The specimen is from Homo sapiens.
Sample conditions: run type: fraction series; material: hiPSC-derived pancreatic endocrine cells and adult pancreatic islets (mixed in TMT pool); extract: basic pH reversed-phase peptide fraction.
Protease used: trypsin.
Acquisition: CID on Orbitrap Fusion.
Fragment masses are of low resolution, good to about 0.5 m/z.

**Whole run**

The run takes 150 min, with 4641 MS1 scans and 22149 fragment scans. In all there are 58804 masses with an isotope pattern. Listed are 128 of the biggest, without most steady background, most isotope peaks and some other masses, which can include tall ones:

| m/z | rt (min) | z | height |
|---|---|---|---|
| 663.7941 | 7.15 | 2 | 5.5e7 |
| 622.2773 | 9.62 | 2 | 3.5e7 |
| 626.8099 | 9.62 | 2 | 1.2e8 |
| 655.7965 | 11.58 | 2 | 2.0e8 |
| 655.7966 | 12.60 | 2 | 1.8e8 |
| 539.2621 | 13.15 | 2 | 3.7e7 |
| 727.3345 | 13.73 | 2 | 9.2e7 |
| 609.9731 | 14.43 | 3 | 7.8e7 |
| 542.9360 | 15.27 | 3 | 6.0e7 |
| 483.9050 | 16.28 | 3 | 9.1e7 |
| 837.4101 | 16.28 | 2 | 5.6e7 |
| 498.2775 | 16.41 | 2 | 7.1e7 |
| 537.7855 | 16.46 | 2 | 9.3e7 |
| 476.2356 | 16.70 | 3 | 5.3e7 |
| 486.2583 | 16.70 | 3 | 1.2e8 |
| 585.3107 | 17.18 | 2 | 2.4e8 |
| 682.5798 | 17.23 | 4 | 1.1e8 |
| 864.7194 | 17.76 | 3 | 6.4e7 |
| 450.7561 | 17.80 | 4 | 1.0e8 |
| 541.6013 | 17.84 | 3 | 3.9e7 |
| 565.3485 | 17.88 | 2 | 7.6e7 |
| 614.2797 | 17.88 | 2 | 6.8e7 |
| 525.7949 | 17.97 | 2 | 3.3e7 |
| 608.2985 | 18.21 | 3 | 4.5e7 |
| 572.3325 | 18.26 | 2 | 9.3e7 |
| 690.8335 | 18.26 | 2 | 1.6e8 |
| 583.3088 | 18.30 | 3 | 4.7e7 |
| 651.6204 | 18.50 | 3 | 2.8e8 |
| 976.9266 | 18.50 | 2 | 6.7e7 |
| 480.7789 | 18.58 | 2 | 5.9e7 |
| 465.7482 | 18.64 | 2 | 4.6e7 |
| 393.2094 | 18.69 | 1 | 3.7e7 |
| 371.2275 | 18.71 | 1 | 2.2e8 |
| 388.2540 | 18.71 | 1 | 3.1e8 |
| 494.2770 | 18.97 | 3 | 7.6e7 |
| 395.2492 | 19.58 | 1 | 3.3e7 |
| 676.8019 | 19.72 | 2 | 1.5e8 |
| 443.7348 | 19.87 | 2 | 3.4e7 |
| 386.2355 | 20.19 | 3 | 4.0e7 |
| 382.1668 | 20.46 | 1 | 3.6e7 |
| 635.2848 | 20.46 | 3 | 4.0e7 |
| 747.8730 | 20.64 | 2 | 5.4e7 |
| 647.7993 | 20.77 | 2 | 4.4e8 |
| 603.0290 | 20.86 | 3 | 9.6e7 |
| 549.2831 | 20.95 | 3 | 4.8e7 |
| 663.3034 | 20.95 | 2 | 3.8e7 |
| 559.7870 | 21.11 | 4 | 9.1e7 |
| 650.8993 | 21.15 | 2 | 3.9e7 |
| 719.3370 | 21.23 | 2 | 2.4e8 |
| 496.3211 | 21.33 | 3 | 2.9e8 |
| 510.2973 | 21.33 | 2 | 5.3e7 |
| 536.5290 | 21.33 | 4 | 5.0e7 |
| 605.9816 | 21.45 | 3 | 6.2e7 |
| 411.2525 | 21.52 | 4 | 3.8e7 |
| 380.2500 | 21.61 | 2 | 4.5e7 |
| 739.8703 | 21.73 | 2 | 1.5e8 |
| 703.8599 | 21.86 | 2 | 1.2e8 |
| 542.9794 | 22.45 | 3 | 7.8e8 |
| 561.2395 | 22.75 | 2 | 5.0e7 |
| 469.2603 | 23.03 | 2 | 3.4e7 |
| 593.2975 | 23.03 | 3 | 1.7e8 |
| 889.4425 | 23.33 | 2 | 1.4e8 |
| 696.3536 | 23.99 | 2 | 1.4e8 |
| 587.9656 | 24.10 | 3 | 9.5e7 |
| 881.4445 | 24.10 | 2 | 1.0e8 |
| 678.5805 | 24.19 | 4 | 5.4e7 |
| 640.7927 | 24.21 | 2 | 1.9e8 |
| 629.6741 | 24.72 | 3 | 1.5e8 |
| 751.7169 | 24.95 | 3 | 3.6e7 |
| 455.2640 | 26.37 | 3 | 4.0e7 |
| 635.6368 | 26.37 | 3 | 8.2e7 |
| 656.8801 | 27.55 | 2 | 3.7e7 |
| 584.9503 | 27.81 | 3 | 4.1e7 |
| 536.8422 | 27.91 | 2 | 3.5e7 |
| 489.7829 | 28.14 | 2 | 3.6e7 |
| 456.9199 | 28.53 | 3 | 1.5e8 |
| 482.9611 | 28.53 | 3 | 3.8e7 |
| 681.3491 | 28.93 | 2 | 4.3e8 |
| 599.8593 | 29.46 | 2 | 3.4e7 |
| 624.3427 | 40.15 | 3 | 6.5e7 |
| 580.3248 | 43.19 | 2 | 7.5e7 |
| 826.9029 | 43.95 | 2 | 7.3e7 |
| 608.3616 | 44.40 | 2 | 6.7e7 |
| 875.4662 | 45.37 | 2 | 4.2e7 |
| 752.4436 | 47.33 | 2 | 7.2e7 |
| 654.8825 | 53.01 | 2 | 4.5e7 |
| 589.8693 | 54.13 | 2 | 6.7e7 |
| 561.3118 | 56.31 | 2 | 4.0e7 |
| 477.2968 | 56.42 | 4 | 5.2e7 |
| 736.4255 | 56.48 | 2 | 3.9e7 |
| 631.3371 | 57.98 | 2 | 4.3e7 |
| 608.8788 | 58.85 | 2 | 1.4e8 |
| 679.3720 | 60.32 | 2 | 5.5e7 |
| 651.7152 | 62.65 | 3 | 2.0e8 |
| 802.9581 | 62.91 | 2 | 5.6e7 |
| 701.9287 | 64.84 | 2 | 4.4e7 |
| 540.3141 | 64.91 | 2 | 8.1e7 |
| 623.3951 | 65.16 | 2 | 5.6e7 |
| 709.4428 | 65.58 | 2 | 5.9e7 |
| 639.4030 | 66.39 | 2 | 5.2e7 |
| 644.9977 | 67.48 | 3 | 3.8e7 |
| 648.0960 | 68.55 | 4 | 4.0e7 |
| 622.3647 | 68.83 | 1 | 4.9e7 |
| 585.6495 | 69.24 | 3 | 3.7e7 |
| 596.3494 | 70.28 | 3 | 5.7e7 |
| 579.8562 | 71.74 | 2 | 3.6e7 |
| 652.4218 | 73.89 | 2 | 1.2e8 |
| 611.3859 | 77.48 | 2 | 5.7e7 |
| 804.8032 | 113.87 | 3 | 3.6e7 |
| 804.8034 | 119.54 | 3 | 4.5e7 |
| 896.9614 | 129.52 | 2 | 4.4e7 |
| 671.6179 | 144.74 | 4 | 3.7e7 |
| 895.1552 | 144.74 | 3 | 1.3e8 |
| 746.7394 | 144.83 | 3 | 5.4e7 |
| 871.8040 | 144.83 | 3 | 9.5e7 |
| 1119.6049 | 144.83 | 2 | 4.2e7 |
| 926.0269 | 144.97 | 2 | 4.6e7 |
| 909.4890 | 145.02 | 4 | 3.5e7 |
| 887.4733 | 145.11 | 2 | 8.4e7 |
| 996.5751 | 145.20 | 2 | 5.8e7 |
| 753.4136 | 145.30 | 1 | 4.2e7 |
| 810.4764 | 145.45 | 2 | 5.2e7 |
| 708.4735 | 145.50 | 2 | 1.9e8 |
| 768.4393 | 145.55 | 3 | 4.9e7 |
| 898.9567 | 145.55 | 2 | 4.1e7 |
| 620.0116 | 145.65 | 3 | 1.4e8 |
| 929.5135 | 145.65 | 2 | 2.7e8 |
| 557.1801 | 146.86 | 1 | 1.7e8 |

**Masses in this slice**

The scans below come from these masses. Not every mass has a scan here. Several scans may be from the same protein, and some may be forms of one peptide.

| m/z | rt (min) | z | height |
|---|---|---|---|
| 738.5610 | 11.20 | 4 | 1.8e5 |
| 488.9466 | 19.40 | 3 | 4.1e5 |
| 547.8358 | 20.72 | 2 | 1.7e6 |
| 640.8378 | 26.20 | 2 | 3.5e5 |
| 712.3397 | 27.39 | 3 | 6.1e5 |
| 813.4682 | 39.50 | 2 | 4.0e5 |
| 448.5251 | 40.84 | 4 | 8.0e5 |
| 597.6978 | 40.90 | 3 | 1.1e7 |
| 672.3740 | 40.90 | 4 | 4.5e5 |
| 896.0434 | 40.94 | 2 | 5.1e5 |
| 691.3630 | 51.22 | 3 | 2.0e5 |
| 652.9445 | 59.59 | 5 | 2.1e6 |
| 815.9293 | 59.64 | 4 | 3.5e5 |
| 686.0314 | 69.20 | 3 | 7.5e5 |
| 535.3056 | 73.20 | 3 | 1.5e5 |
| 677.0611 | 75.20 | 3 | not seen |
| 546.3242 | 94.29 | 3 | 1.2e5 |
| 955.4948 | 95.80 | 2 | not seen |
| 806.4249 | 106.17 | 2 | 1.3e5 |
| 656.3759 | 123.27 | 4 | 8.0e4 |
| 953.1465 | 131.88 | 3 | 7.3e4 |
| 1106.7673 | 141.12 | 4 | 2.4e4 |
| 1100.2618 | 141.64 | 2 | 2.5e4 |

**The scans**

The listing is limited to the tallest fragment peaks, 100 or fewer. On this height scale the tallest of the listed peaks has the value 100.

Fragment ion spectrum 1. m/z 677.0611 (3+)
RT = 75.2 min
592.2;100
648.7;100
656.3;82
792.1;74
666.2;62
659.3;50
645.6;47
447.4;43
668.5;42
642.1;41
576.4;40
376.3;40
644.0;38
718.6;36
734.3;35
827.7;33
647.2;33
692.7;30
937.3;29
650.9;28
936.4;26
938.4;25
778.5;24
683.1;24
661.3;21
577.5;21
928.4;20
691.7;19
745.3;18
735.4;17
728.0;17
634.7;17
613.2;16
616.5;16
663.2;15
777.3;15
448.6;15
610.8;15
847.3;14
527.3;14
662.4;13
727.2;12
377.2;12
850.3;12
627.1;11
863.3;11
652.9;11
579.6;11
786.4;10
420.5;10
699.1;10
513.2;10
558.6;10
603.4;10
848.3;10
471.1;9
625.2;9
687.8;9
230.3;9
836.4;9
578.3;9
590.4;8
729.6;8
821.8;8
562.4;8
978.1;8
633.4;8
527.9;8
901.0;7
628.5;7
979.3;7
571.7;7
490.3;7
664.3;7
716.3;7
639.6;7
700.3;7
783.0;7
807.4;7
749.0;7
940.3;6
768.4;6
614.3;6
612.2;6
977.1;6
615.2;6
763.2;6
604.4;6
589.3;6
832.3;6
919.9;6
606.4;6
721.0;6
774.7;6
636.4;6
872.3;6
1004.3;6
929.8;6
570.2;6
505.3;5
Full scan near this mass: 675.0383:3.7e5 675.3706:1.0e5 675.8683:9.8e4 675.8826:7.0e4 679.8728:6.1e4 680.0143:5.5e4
Proposed peptide: [TMT6plex]-RNIPETLELSAEAK[TMT6plex]
P(correct): 99%
From: RNA-binding protein 33 (RBM33, Q96EV2)
Assignments: 376.3: y1 | 377.2: y1 M+1 | 420.5: b5²⁺ | 447.4: y2 | 471.1: b6²⁺ | 527.3: b7²⁺ | 576.4: y3 | 577.5: y3 M+1 | 592.2: b8²⁺ | 647.2: y4 | 648.7: b9²⁺ | 683.1: b10-H2O²⁺ | 718.6: b11-H2O²⁺ | 734.3: y5 | 735.4: y5 M+1 | 792.1: b12²⁺ | 827.7: b13²⁺

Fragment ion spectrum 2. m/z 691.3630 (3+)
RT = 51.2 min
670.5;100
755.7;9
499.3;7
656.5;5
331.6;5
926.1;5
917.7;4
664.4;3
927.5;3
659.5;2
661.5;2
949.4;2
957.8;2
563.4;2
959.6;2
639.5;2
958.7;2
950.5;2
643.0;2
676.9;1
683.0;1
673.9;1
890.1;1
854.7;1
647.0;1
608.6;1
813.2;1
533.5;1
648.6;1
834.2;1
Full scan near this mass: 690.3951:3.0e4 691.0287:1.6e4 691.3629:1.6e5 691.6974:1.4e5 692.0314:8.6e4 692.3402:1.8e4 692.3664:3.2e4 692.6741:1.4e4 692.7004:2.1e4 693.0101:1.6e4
Proposed peptide: [TMT6plex]-AM[Oxidation]DTLGIEYGDK[TMT6plex]ER
P(correct): 90%
From: Guanine nucleotide-binding protein G(o) subunit alpha (GNAO1, P09471)
Assignments: 331.6: y3²⁺ | 661.5: y3 | 664.4: b4 | 755.7: y11²⁺ | 949.4: b13²⁺

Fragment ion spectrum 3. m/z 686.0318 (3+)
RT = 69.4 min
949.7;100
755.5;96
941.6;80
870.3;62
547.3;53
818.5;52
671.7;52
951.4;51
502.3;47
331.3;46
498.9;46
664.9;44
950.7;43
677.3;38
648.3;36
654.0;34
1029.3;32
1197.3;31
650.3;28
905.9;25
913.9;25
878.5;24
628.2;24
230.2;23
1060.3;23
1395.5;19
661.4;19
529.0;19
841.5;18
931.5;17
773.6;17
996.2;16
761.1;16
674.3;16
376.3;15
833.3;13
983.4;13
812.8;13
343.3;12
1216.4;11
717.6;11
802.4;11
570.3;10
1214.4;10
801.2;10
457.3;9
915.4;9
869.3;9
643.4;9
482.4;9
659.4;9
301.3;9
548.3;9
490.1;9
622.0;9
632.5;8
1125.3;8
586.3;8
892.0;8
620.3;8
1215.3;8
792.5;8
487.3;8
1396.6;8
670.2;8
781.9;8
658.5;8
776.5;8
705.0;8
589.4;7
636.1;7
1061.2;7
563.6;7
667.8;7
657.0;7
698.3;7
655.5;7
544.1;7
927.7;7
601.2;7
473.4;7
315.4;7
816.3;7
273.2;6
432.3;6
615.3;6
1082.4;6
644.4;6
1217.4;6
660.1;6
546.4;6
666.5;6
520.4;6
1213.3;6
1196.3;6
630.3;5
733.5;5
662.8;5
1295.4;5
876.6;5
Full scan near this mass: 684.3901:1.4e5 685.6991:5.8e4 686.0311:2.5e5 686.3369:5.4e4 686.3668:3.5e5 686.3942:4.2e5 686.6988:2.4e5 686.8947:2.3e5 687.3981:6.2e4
Against scan 2, this peptide measures about 15.99 Da lighter. Shared peaks include scan 2's y3, y3²⁺ and y11²⁺. Moved by the same mass, divided by the ion's charge: that scan's b13²⁺ to 941.6.
Proposed peptide: [TMT6plex]-AMDTLGIEYGDK[TMT6plex]ER
P(correct): 99%
From: Guanine nucleotide-binding protein G(o) subunit alpha (GNAO1, P09471)
Assignments: 273.2: a1 | 301.3: b1 | 331.3: y3²⁺ | 432.3: b2 | 457.3: b7-H2O²⁺ | 498.9: y6²⁺ | 547.3: b3 | 548.3: b3 M+1 | 563.6: y7²⁺ | 586.3: y13³⁺ | 620.3: y8²⁺ or a4 | 630.3: b4-H2O | 643.4: y3-H2O | 648.3: b4 or y9²⁺ | 661.4: y3 | 698.3: b11²⁺ | 705.0: y10²⁺ | 755.5: y11²⁺ | 776.5: y4 | 812.8: y12²⁺ | 818.5: b6 | 833.3: y5 | 878.5: y13²⁺ | 931.5: b7 | 941.6: b13²⁺ | 1395.5: b11 | 1396.6: b11 M+1

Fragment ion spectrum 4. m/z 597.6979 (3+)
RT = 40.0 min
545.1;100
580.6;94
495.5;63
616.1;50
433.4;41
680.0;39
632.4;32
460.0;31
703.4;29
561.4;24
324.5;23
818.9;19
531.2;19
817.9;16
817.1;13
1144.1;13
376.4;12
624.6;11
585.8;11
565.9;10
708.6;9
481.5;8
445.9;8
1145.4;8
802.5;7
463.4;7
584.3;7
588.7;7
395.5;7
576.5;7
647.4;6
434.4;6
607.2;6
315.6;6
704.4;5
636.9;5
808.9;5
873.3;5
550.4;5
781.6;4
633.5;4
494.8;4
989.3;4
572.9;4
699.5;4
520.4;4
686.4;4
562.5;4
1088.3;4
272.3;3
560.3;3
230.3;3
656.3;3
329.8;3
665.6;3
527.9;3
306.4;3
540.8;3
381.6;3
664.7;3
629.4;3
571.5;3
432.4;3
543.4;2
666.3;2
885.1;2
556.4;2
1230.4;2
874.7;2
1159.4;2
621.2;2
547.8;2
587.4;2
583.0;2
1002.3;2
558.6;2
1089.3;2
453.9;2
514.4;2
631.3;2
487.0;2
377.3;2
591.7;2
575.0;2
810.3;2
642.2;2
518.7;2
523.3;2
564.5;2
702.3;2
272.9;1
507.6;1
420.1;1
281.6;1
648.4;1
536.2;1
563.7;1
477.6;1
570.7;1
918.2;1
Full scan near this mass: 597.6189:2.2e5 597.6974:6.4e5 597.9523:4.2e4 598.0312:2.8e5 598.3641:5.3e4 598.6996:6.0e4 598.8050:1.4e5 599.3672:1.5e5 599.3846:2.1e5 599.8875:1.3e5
Proposed peptide: [TMT6plex]-K[TMT6plex]AMEAVAAQGK[TMT6plex]
P(correct): 99%
From: Phosphoglycerate mutase 1 (PGAM1, P18669) (or a close relative)
Assignments: 329.8: b2²⁺ | 376.4: y1 | 377.3: y1 M+1 | 433.4: y2 | 434.4: y2 M+1 | 460.0: b4²⁺ | 495.5: b5²⁺ | 543.4: y3-H2O | 545.1: b6²⁺ | 561.4: y3 | 562.5: y3 M+1 | 580.6: b7²⁺ | 616.1: b8²⁺ | 632.4: y4 | 633.5: y4 M+1 | 680.0: b9²⁺ | 703.4: y5 | 704.4: y5 M+1 | 708.6: b10²⁺ | 802.5: y6

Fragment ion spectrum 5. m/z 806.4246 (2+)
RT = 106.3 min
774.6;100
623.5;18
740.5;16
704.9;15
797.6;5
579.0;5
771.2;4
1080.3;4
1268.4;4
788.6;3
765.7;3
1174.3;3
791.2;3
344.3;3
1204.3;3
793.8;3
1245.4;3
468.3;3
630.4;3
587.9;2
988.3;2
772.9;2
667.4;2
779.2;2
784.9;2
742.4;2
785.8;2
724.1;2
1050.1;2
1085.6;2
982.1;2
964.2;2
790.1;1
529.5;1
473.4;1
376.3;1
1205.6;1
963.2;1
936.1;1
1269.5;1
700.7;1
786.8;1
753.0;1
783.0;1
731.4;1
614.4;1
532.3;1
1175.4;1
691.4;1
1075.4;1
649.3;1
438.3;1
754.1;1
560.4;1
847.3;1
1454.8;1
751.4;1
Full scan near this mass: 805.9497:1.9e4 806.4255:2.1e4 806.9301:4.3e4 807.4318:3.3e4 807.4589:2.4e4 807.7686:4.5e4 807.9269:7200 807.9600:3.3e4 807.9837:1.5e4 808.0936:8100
Proposed peptide: [TMT6plex]-NPFYSLEM[Oxidation]PIR
P(correct): 90%
From: Trafficking protein particle complex subunit 4 (TRAPPC4, Q9Y296)
Assignments: 774.6: y6 | 1080.3: b7 | 1268.4: y10 | 1269.5: y10 M+1

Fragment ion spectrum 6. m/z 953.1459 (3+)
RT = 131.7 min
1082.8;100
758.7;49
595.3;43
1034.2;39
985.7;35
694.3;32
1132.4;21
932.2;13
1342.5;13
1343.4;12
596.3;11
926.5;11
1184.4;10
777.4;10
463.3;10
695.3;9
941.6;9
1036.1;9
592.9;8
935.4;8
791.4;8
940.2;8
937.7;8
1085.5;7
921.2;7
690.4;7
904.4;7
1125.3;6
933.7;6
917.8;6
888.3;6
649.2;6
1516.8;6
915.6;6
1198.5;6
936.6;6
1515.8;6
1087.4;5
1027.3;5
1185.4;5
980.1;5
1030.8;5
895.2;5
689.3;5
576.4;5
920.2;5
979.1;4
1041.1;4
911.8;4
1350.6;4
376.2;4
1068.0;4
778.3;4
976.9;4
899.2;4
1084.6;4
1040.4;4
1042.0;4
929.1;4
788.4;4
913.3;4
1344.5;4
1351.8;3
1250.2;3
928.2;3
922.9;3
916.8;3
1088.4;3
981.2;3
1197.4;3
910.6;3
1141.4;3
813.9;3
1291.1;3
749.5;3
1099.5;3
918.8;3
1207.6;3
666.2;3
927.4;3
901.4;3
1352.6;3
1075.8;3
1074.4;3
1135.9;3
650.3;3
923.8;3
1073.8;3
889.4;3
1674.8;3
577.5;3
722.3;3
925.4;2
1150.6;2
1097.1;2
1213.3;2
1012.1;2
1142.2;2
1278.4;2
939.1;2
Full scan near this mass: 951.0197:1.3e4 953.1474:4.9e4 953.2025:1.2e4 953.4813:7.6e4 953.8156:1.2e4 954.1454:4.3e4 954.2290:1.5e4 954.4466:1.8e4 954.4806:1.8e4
Proposed peptide: [TMT6plex]-SYDVPPPPMEPD[Dehydrated]HPFYSNISK[TMT6plex]
P(correct): 85%
From: Phosphoglycerate mutase 1 (PGAM1, P18669) (or a close relative)
Assignments: 376.2: y1 | 463.3: y2 | 576.4: y3 | 592.9: y13³⁺ or y8²⁺ | 595.3: b3 | 596.3: b3 M+1 | 690.4: y4 | 694.3: b4 | 695.3: b4 M+1 | 758.7: y11²⁺ | 777.4: y5 | 778.3: y5 M+1 | 791.4: b5 | 985.7: y15²⁺ | 1034.2: y16²⁺ | 1041.1: b16²⁺ | 1082.8: y17²⁺ | 1084.6: b17²⁺ | 1132.4: y18²⁺ or b18-H2O²⁺ | 1184.4: y8 | 1185.4: y8 M+1 | 1342.5: b10 | 1343.4: b10 M+1 | 1515.8: y11 | 1516.8: y11 M+1

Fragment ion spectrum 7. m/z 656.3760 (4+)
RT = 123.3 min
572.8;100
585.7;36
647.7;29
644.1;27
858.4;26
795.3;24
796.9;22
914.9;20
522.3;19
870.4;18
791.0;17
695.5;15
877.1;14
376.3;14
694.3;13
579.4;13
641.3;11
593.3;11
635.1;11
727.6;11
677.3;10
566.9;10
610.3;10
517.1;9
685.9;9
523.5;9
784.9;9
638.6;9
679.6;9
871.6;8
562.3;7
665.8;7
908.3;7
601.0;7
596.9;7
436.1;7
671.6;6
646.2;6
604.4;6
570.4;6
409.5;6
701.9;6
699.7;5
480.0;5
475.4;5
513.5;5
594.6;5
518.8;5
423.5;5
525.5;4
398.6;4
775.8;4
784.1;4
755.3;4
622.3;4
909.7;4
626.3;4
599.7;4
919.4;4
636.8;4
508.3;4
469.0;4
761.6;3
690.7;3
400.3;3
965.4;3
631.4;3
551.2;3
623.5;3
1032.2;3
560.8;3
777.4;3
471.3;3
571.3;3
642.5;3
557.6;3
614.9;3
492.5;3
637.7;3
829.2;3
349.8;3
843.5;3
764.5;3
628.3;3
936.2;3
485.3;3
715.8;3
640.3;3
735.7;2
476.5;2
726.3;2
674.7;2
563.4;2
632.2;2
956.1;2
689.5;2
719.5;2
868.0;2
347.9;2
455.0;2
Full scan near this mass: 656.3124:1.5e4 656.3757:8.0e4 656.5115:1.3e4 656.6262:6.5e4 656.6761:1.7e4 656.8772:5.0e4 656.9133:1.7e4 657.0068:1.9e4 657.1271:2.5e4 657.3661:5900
Proposed peptide: [TMT6plex]-AVLGANDPEK[TMT6plex]NFLTTAIRPH
P(correct): 99%
From: Sterol-4-alpha-carboxylate 3-dehydrogenase, decarboxylating (NSDHL, Q15738)
Assignments: 400.3: b2 | 522.3: y4 | 523.5: y4 M+1 | 570.4: b4 | 571.3: b4 M+1 | 585.7: y10²⁺ | 593.3: y5 | 641.3: b5 | 642.5: b5 M+1 | 677.3: y6-NH3 | 694.3: y6 | 727.6: b10²⁺ | 784.9: b11²⁺ or b18-H2O³⁺ | 791.0: b18³⁺ | 795.3: y7 | 858.4: b12²⁺ | 870.4: b7 | 877.1: y13²⁺ | 914.9: b13²⁺

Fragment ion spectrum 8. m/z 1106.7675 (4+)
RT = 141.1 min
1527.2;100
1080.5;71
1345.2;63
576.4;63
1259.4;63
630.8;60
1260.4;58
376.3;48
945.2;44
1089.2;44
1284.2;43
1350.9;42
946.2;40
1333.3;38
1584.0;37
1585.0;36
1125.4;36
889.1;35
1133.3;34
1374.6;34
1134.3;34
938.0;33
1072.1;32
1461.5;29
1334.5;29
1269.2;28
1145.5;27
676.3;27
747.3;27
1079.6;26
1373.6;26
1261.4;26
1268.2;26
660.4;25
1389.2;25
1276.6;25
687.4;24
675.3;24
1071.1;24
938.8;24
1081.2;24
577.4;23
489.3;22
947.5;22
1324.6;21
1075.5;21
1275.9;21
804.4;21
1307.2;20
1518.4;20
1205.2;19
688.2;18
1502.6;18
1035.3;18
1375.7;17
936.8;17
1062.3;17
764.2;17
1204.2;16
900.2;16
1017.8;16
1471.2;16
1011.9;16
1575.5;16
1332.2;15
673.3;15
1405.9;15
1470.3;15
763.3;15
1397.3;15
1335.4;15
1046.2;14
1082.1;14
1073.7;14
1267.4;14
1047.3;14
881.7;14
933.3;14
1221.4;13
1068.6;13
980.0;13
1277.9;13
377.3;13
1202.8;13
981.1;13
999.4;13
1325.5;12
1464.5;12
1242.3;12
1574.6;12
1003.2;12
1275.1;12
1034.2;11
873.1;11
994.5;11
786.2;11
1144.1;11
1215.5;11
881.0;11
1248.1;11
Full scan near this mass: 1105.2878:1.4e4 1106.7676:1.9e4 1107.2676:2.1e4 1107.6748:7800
Proposed peptide: [TMT6plex]-M[Oxidation]AVESPSDSAEN[Deamidated]GQQIMDEPMGEEEINPQTEEVSIK[TMT6plex]
P(correct): 25%
Other candidates: [TMT6plex]-M[Oxidation]AVESPSDSAENGQQIMDEPMGEEEIN[Deamidated]PQTEEVSIK[TMT6plex] 20%; [TMT6plex]-M[Oxidation]AVESPSDSAENGQQIMDEPMGEEEINPQTEEVSIK[TMT6plex] at M+1 20%; [TMT6plex]-M[Oxidation]AVESPSDSAENGQQIMDEPMGEEEINPQ[Deamidated]TEEVSIK[TMT6plex] 10%
From: Ribosomal protein S6 kinase alpha-3 (RPS6KA3, P51812), if the peptide is right
Assignments (first sequence): 376.3: y1 | 489.3: y2 | 576.4: y3 | 577.4: y3 M+1 | 675.3: y4 | 676.3: b4 | 763.3: b5 | 804.4: y5 | 873.1: y13²⁺ | 933.3: y6 | 947.5: b7 | 1062.3: b8 | 1133.3: b19²⁺ | 1373.6: y10 | 1464.5: b12

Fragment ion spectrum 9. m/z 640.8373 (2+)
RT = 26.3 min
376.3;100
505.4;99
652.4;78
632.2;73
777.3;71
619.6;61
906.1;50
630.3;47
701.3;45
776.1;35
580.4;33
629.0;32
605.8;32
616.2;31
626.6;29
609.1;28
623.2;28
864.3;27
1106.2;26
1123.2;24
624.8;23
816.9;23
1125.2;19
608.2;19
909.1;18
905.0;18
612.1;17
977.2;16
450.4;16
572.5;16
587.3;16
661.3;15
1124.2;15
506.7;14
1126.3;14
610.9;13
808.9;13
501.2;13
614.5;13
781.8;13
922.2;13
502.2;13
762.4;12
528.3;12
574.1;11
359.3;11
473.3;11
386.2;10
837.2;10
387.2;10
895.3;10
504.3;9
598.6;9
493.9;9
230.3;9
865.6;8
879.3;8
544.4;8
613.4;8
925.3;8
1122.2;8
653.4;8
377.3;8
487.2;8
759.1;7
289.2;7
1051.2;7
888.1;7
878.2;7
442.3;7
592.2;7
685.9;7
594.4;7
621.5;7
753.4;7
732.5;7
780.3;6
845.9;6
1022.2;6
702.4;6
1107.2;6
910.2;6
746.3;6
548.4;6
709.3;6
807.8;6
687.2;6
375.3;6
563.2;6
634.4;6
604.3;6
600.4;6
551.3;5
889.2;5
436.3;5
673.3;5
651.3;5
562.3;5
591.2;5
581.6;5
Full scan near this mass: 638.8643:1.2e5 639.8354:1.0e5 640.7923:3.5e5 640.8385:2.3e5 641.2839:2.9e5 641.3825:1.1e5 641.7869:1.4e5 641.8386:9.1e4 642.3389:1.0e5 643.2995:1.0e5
Proposed peptide: [TMT6plex]-ENVEYIER
P(correct): 90%
From: Zinc finger Ran-binding domain-containing protein 2 (ZRANB2, O95218)
Assignments: 359.3: b1 | 473.3: b2 | 544.4: a3 | 562.3: y4-H2O | 563.2: y4-NH3 | 580.4: y4 | 581.6: y4 M+1 | 632.2: prec-H2O²⁺ | 673.3: a4 | 701.3: b4 | 702.4: b4 M+1 | 709.3: y5 | 864.3: b5 | 922.2: y7

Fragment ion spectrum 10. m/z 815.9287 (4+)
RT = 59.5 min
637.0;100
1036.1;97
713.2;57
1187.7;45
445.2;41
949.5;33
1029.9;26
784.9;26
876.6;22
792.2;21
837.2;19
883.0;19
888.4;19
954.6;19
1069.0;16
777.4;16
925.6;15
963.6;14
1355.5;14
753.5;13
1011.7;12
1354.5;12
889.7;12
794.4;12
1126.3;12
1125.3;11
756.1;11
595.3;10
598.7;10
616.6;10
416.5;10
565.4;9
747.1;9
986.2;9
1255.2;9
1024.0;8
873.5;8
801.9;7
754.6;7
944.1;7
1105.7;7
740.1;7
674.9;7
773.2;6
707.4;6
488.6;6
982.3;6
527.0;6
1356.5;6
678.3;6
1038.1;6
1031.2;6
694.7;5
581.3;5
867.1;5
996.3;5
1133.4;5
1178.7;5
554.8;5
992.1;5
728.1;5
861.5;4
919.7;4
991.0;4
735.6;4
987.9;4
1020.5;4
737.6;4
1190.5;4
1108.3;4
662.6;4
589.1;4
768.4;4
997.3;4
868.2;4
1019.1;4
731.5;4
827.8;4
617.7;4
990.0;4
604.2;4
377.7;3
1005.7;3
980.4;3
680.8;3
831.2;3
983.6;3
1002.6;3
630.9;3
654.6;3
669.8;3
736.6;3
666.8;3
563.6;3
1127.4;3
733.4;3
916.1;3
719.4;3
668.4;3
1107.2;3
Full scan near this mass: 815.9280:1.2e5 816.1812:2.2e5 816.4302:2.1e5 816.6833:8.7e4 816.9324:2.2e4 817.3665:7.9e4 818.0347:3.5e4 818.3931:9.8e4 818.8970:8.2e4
Proposed peptide: [TMT6plex]-ADK[TMT6plex]DYHFK[TMT6plex]VDNDENEHQLSLR
P(correct): 99%
From: Nucleophosmin (NPM1, P06748)
Assignments: 445.2: b4²⁺ | 616.6: y5 | 617.7: y5 M+1 | 713.2: b12³⁺ | 753.5: y6 | 754.6: y6 M+1 | 784.9: y13²⁺ | 888.4: b4 | 949.5: y19³⁺ | 963.6: y14²⁺ | 1069.0: b12²⁺ | 1105.7: y16²⁺ | 1354.5: y11

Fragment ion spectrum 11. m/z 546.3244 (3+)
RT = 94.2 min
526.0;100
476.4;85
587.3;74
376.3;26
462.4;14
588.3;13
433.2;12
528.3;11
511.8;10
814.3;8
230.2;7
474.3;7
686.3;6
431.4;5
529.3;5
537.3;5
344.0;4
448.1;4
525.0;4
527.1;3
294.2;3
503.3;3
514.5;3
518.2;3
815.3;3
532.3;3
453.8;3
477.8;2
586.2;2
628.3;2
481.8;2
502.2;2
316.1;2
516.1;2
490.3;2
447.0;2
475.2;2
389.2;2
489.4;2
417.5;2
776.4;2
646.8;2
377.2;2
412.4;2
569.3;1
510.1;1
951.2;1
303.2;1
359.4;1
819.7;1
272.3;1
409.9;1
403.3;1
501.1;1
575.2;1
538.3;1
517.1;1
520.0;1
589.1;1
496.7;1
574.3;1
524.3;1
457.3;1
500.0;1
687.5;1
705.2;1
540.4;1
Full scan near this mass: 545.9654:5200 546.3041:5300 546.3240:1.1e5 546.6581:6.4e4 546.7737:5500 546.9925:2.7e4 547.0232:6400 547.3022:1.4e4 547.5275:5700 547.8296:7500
Proposed peptide: [TMT6plex]-DLGIWHVPNK[TMT6plex]
P(correct): 99%
From: Intelectin-1 (ITLN1, Q8WWA0) (or a close relative)
Assignments: 294.2: y3²⁺ | 376.3: y1 | 377.2: y1 M+1 | 476.4: b6²⁺ | 526.0: b7²⁺ | 587.3: y3 | 588.3: y3 M+1 | 628.3: b4 | 686.3: y4 | 687.5: y4 M+1 | 814.3: b5 | 815.3: b5 M+1

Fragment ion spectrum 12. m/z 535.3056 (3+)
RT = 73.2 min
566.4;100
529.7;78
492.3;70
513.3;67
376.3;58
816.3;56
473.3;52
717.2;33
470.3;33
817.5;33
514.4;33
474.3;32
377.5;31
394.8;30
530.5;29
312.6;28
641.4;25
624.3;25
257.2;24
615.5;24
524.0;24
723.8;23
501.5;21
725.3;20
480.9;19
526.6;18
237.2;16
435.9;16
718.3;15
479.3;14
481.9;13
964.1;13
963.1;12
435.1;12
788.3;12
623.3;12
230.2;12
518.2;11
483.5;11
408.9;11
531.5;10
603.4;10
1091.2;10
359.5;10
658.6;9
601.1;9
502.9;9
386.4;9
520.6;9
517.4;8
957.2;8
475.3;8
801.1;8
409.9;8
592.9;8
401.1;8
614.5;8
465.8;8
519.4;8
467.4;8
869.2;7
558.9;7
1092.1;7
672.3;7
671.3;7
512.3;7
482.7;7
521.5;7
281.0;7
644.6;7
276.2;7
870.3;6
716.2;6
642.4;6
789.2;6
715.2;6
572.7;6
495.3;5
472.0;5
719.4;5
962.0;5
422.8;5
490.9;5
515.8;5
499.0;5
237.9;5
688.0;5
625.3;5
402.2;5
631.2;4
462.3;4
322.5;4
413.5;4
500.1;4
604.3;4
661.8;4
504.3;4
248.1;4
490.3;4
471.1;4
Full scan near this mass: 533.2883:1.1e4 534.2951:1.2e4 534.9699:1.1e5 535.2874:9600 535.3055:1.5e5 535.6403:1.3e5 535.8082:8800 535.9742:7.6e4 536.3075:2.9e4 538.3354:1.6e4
Proposed peptide: [TMT6plex]-IMENVFQHK[TMT6plex]
P(correct): 99%
From: Terminal uridylyltransferase 7 (TUT7, Q5VYS8)
Assignments: 257.2: y2²⁺ | 359.5: b4²⁺ | 376.3: y1 | 394.8: y4²⁺ | 408.9: b5²⁺ | 473.3: b6-H2O²⁺ | 495.3: y2-H2O | 501.5: y6²⁺ | 513.3: y2 | 529.7: prec-H2O³⁺ | 603.4: b3 | 604.3: b3 M+1 | 641.4: y3 | 642.4: y3 M+1 | 717.2: b4 | 718.3: b4 M+1

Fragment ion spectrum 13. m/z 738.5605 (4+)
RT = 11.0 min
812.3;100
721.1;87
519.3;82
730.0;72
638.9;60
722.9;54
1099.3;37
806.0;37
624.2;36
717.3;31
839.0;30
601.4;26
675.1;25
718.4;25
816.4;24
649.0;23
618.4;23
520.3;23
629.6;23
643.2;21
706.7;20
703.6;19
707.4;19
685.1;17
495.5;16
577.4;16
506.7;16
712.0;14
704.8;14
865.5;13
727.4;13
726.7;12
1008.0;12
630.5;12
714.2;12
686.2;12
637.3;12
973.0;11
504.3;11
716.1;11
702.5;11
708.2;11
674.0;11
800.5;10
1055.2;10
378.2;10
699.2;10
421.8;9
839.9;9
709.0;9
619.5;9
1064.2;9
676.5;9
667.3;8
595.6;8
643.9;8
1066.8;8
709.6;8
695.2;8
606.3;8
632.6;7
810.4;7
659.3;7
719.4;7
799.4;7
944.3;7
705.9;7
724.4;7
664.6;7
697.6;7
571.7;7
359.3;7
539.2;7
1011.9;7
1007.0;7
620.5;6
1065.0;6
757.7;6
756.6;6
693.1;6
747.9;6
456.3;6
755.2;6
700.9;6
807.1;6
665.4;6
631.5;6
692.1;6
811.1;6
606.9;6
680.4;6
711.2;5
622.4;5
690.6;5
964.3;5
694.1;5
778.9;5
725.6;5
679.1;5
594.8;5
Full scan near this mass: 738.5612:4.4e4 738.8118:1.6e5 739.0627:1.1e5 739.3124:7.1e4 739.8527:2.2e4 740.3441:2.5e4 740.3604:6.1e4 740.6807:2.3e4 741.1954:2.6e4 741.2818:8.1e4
Proposed peptide: [TMT6plex]-SSDVHSSGSSDAHMDASGPSDSDM[Oxidation]PSR
P(correct): 99%
From: U2 snRNP-associated SURP motif-containing protein (U2SURP, O15042)
Assignments: 359.3: y3 | 378.2: b5²⁺ | 421.8: b6²⁺ | 519.3: b3 | 520.3: b3 M+1 | 618.4: b4 | 619.5: b4 M+1 | 674.0: b12²⁺ | 839.0: y16²⁺ | 865.5: b15²⁺ | 973.0: b18²⁺ | 1011.9: y20²⁺ | 1099.3: y22²⁺

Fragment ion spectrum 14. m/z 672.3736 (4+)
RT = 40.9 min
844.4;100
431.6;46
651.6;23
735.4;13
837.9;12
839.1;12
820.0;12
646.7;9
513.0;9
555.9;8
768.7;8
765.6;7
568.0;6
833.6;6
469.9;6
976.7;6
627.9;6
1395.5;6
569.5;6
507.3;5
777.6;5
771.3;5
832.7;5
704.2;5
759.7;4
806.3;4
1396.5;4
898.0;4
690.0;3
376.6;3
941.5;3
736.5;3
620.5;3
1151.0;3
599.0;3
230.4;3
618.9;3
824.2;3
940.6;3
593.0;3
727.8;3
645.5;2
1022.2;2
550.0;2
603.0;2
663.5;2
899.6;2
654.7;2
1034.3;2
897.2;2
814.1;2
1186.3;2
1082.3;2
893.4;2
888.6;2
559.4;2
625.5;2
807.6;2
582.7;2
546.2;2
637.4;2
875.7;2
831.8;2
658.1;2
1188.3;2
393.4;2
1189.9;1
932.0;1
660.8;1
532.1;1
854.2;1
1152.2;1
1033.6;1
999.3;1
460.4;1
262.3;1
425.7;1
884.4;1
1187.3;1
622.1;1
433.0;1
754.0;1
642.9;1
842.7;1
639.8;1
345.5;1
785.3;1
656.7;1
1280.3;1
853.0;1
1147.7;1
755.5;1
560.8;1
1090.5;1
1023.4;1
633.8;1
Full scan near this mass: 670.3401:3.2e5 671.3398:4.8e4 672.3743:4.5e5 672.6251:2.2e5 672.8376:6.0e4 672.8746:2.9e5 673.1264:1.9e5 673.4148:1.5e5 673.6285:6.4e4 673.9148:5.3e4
Proposed peptide: [TMT6plex]-YNLDASEEEDSNK[TMT6plex]K[TMT6plex]K[TMT6plex]
P(correct): 99%
From: Zinc finger Ran-binding domain-containing protein 2 (ZRANB2, O95218)
Assignments: 507.3: b2 | 513.0: y7³⁺ | 555.9: y8³⁺ | 620.5: b3 | 646.7: y5²⁺ | 651.6: y11³⁺ | 735.4: b4 | 736.5: b4 M+1 | 768.7: y7²⁺ | 806.3: b5 | 976.7: y11²⁺ | 1034.3: y12²⁺ | 1395.5: b10 | 1396.5: b10 M+1

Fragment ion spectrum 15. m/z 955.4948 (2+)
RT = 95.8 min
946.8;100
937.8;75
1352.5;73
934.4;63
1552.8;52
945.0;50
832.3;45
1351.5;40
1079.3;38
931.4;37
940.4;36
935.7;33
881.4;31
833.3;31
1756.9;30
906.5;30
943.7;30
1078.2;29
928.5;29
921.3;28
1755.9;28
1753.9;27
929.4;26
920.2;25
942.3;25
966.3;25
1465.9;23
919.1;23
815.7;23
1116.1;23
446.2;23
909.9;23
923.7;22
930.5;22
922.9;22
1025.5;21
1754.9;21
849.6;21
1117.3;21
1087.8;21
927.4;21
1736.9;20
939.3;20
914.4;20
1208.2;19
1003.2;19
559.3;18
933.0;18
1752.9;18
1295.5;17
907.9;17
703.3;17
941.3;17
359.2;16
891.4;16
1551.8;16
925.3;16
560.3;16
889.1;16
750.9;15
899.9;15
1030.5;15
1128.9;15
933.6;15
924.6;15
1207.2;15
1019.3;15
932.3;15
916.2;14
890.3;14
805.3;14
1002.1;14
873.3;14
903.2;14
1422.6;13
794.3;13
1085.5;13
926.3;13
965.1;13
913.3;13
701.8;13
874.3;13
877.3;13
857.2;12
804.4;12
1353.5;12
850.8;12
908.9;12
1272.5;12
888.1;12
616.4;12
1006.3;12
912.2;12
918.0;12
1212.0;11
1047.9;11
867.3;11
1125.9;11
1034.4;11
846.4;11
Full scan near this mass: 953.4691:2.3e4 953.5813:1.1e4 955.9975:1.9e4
Proposed peptide: [TMT6plex]-ESIGSELGNSFASNIR
P(correct): 99%
From: Zinc finger MYM-type protein 4 (ZMYM4, Q5VZL5)
Assignments: 359.2: b1 | 446.2: b2 | 559.3: b3 | 616.4: b4 | 703.3: b5 | 794.3: y7 | 804.4: a6 | 832.3: b6 | 833.3: b6 M+1 | 927.4: b7-H2O | 946.8: prec-H2O²⁺ | 1351.5: y13 | 1551.8: y15

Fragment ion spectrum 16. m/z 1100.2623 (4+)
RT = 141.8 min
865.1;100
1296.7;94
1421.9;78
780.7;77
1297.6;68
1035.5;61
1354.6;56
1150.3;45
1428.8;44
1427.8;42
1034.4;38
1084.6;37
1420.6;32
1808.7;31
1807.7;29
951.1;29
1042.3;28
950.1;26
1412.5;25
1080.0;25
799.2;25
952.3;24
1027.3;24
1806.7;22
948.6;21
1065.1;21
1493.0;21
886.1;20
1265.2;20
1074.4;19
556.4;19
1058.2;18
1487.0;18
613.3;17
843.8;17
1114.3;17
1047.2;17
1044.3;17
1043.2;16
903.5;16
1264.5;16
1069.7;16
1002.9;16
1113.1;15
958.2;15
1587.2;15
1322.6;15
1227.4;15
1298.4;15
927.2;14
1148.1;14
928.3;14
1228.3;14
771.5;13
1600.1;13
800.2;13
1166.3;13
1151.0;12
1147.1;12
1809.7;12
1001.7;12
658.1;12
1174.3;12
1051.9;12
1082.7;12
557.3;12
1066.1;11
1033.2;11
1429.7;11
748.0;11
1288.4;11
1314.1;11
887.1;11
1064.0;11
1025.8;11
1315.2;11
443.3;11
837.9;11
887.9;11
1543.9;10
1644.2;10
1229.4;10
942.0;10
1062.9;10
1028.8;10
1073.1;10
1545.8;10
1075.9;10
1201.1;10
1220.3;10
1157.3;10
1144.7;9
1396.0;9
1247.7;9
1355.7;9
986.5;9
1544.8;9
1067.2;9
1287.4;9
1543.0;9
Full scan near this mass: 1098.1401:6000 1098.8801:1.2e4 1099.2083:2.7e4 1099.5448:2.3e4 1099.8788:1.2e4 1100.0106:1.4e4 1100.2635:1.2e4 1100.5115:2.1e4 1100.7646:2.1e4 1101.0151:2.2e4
Proposed peptide: [TMT6plex]-NVLGWQDANSTEFDPTTSHPVVVDMPEHN[Deamidated]PGQM[Oxidation]GGTMR
P(correct): 50%
Other candidates: [TMT6plex]-NVLGWQDANSTEFDPTTSHPVVVDMPEHN[Deamidated]PGQMGGTM[Oxidation]R 25%; [TMT6plex]-NVLGWQDANSTEFDPTTSHPVVVDMPEHN[Deamidated]P[Oxidation]GQMGGTMR 20%
These differ only in where the modification sits.
From: CTP synthase 1 (CTPS1, P17812)
Assignments (first sequence): 613.3: b4 | 799.2: b5 | 800.2: b5 M+1 | 837.9: y15²⁺ | 865.1: y24³⁺ | 927.2: b6 | 950.1: y9 | 986.5: y18²⁺ | 1028.8: y28³⁺ | 1042.3: b7 | 1043.2: b7 M+1 | 1047.2: y10-H2O | 1065.1: y10 | 1066.1: y10 M+1 | 1147.1: y21²⁺ | 1150.3: b29³⁺ | 1227.4: b9 | 1228.3: b9 M+1 | 1247.7: y23²⁺ | 1296.7: y24²⁺ | 1420.6: b24²⁺ | 1427.8: y26²⁺ | 1806.7: b14 | 1807.7: b14 M+1

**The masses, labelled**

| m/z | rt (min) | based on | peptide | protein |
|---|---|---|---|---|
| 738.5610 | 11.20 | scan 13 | [TMT6plex]-SSDVHSSGSSDAHMDASGPSDSDM[Oxidation]PSR | U2SURP |
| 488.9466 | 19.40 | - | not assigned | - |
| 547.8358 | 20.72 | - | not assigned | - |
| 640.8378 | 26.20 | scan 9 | [TMT6plex]-ENVEYIER | ZRANB2 |
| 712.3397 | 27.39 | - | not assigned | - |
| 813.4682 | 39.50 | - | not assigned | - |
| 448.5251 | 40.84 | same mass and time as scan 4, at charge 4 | [TMT6plex]-K[TMT6plex]AMEAVAAQGK[TMT6plex] | PGAM1 (or a close relative) |
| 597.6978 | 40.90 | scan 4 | [TMT6plex]-K[TMT6plex]AMEAVAAQGK[TMT6plex] | PGAM1 (or a close relative) |
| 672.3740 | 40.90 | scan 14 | [TMT6plex]-YNLDASEEEDSNK[TMT6plex]K[TMT6plex]K[TMT6plex] | ZRANB2 |
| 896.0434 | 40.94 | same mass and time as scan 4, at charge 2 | [TMT6plex]-K[TMT6plex]AMEAVAAQGK[TMT6plex] | PGAM1 (or a close relative) |
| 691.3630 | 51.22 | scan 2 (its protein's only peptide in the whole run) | [TMT6plex]-AM[Oxidation]DTLGIEYGDK[TMT6plex]ER | GNAO1 (rests on one peptide) |
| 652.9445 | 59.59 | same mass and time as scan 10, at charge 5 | [TMT6plex]-ADK[TMT6plex]DYHFK[TMT6plex]VDNDENEHQLSLR | NPM1 |
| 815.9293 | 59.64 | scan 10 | [TMT6plex]-ADK[TMT6plex]DYHFK[TMT6plex]VDNDENEHQLSLR | NPM1 |
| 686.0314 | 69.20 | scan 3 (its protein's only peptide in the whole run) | [TMT6plex]-AMDTLGIEYGDK[TMT6plex]ER | GNAO1 (rests on one peptide) |
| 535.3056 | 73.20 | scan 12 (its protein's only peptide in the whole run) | [TMT6plex]-IMENVFQHK[TMT6plex] | TUT7 (rests on one peptide) |
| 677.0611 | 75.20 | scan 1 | [TMT6plex]-RNIPETLELSAEAK[TMT6plex] | RBM33 |
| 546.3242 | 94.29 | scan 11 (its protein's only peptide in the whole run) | [TMT6plex]-DLGIWHVPNK[TMT6plex] | ITLN1 (or a close relative) (rests on one peptide) |
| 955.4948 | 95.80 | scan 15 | [TMT6plex]-ESIGSELGNSFASNIR | ZMYM4 |
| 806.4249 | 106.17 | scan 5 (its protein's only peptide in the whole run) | [TMT6plex]-NPFYSLEM[Oxidation]PIR | TRAPPC4 (rests on one peptide) |
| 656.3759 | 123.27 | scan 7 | [TMT6plex]-AVLGANDPEK[TMT6plex]NFLTTAIRPH | NSDHL |
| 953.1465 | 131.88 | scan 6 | [TMT6plex]-SYDVPPPPMEPD[Dehydrated]HPFYSNISK[TMT6plex] | PGAM1 (or a close relative) |
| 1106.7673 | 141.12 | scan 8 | [TMT6plex]-M[Oxidation]AVESPSDSAEN[Deamidated]GQQIMDEPMGEEEINPQTEEVSIK[TMT6plex] (only a guess) | RPS6KA3, if the peptide is right |
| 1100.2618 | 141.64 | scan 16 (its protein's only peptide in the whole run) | [TMT6plex]-NVLGWQDANSTEFDPTTSHPVVVDMPEHN[Deamidated]PGQM[Oxidation]GGTMR (site uncertain) | CTPS1 (rests on one peptide) |

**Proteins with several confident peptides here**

- Scans 4 and 6: 2 peptides of Phosphoglycerate mutase 1 (PGAM1, P18669). These scans cover residues 118-138 and 241-251 of its 254 residues. Each could also come from a close relative.
- Scans 9 and 14: 2 peptides of Zinc finger Ran-binding domain-containing protein 2 (ZRANB2, O95218). These scans cover residues 110-117 and 183-197 of its 330 residues.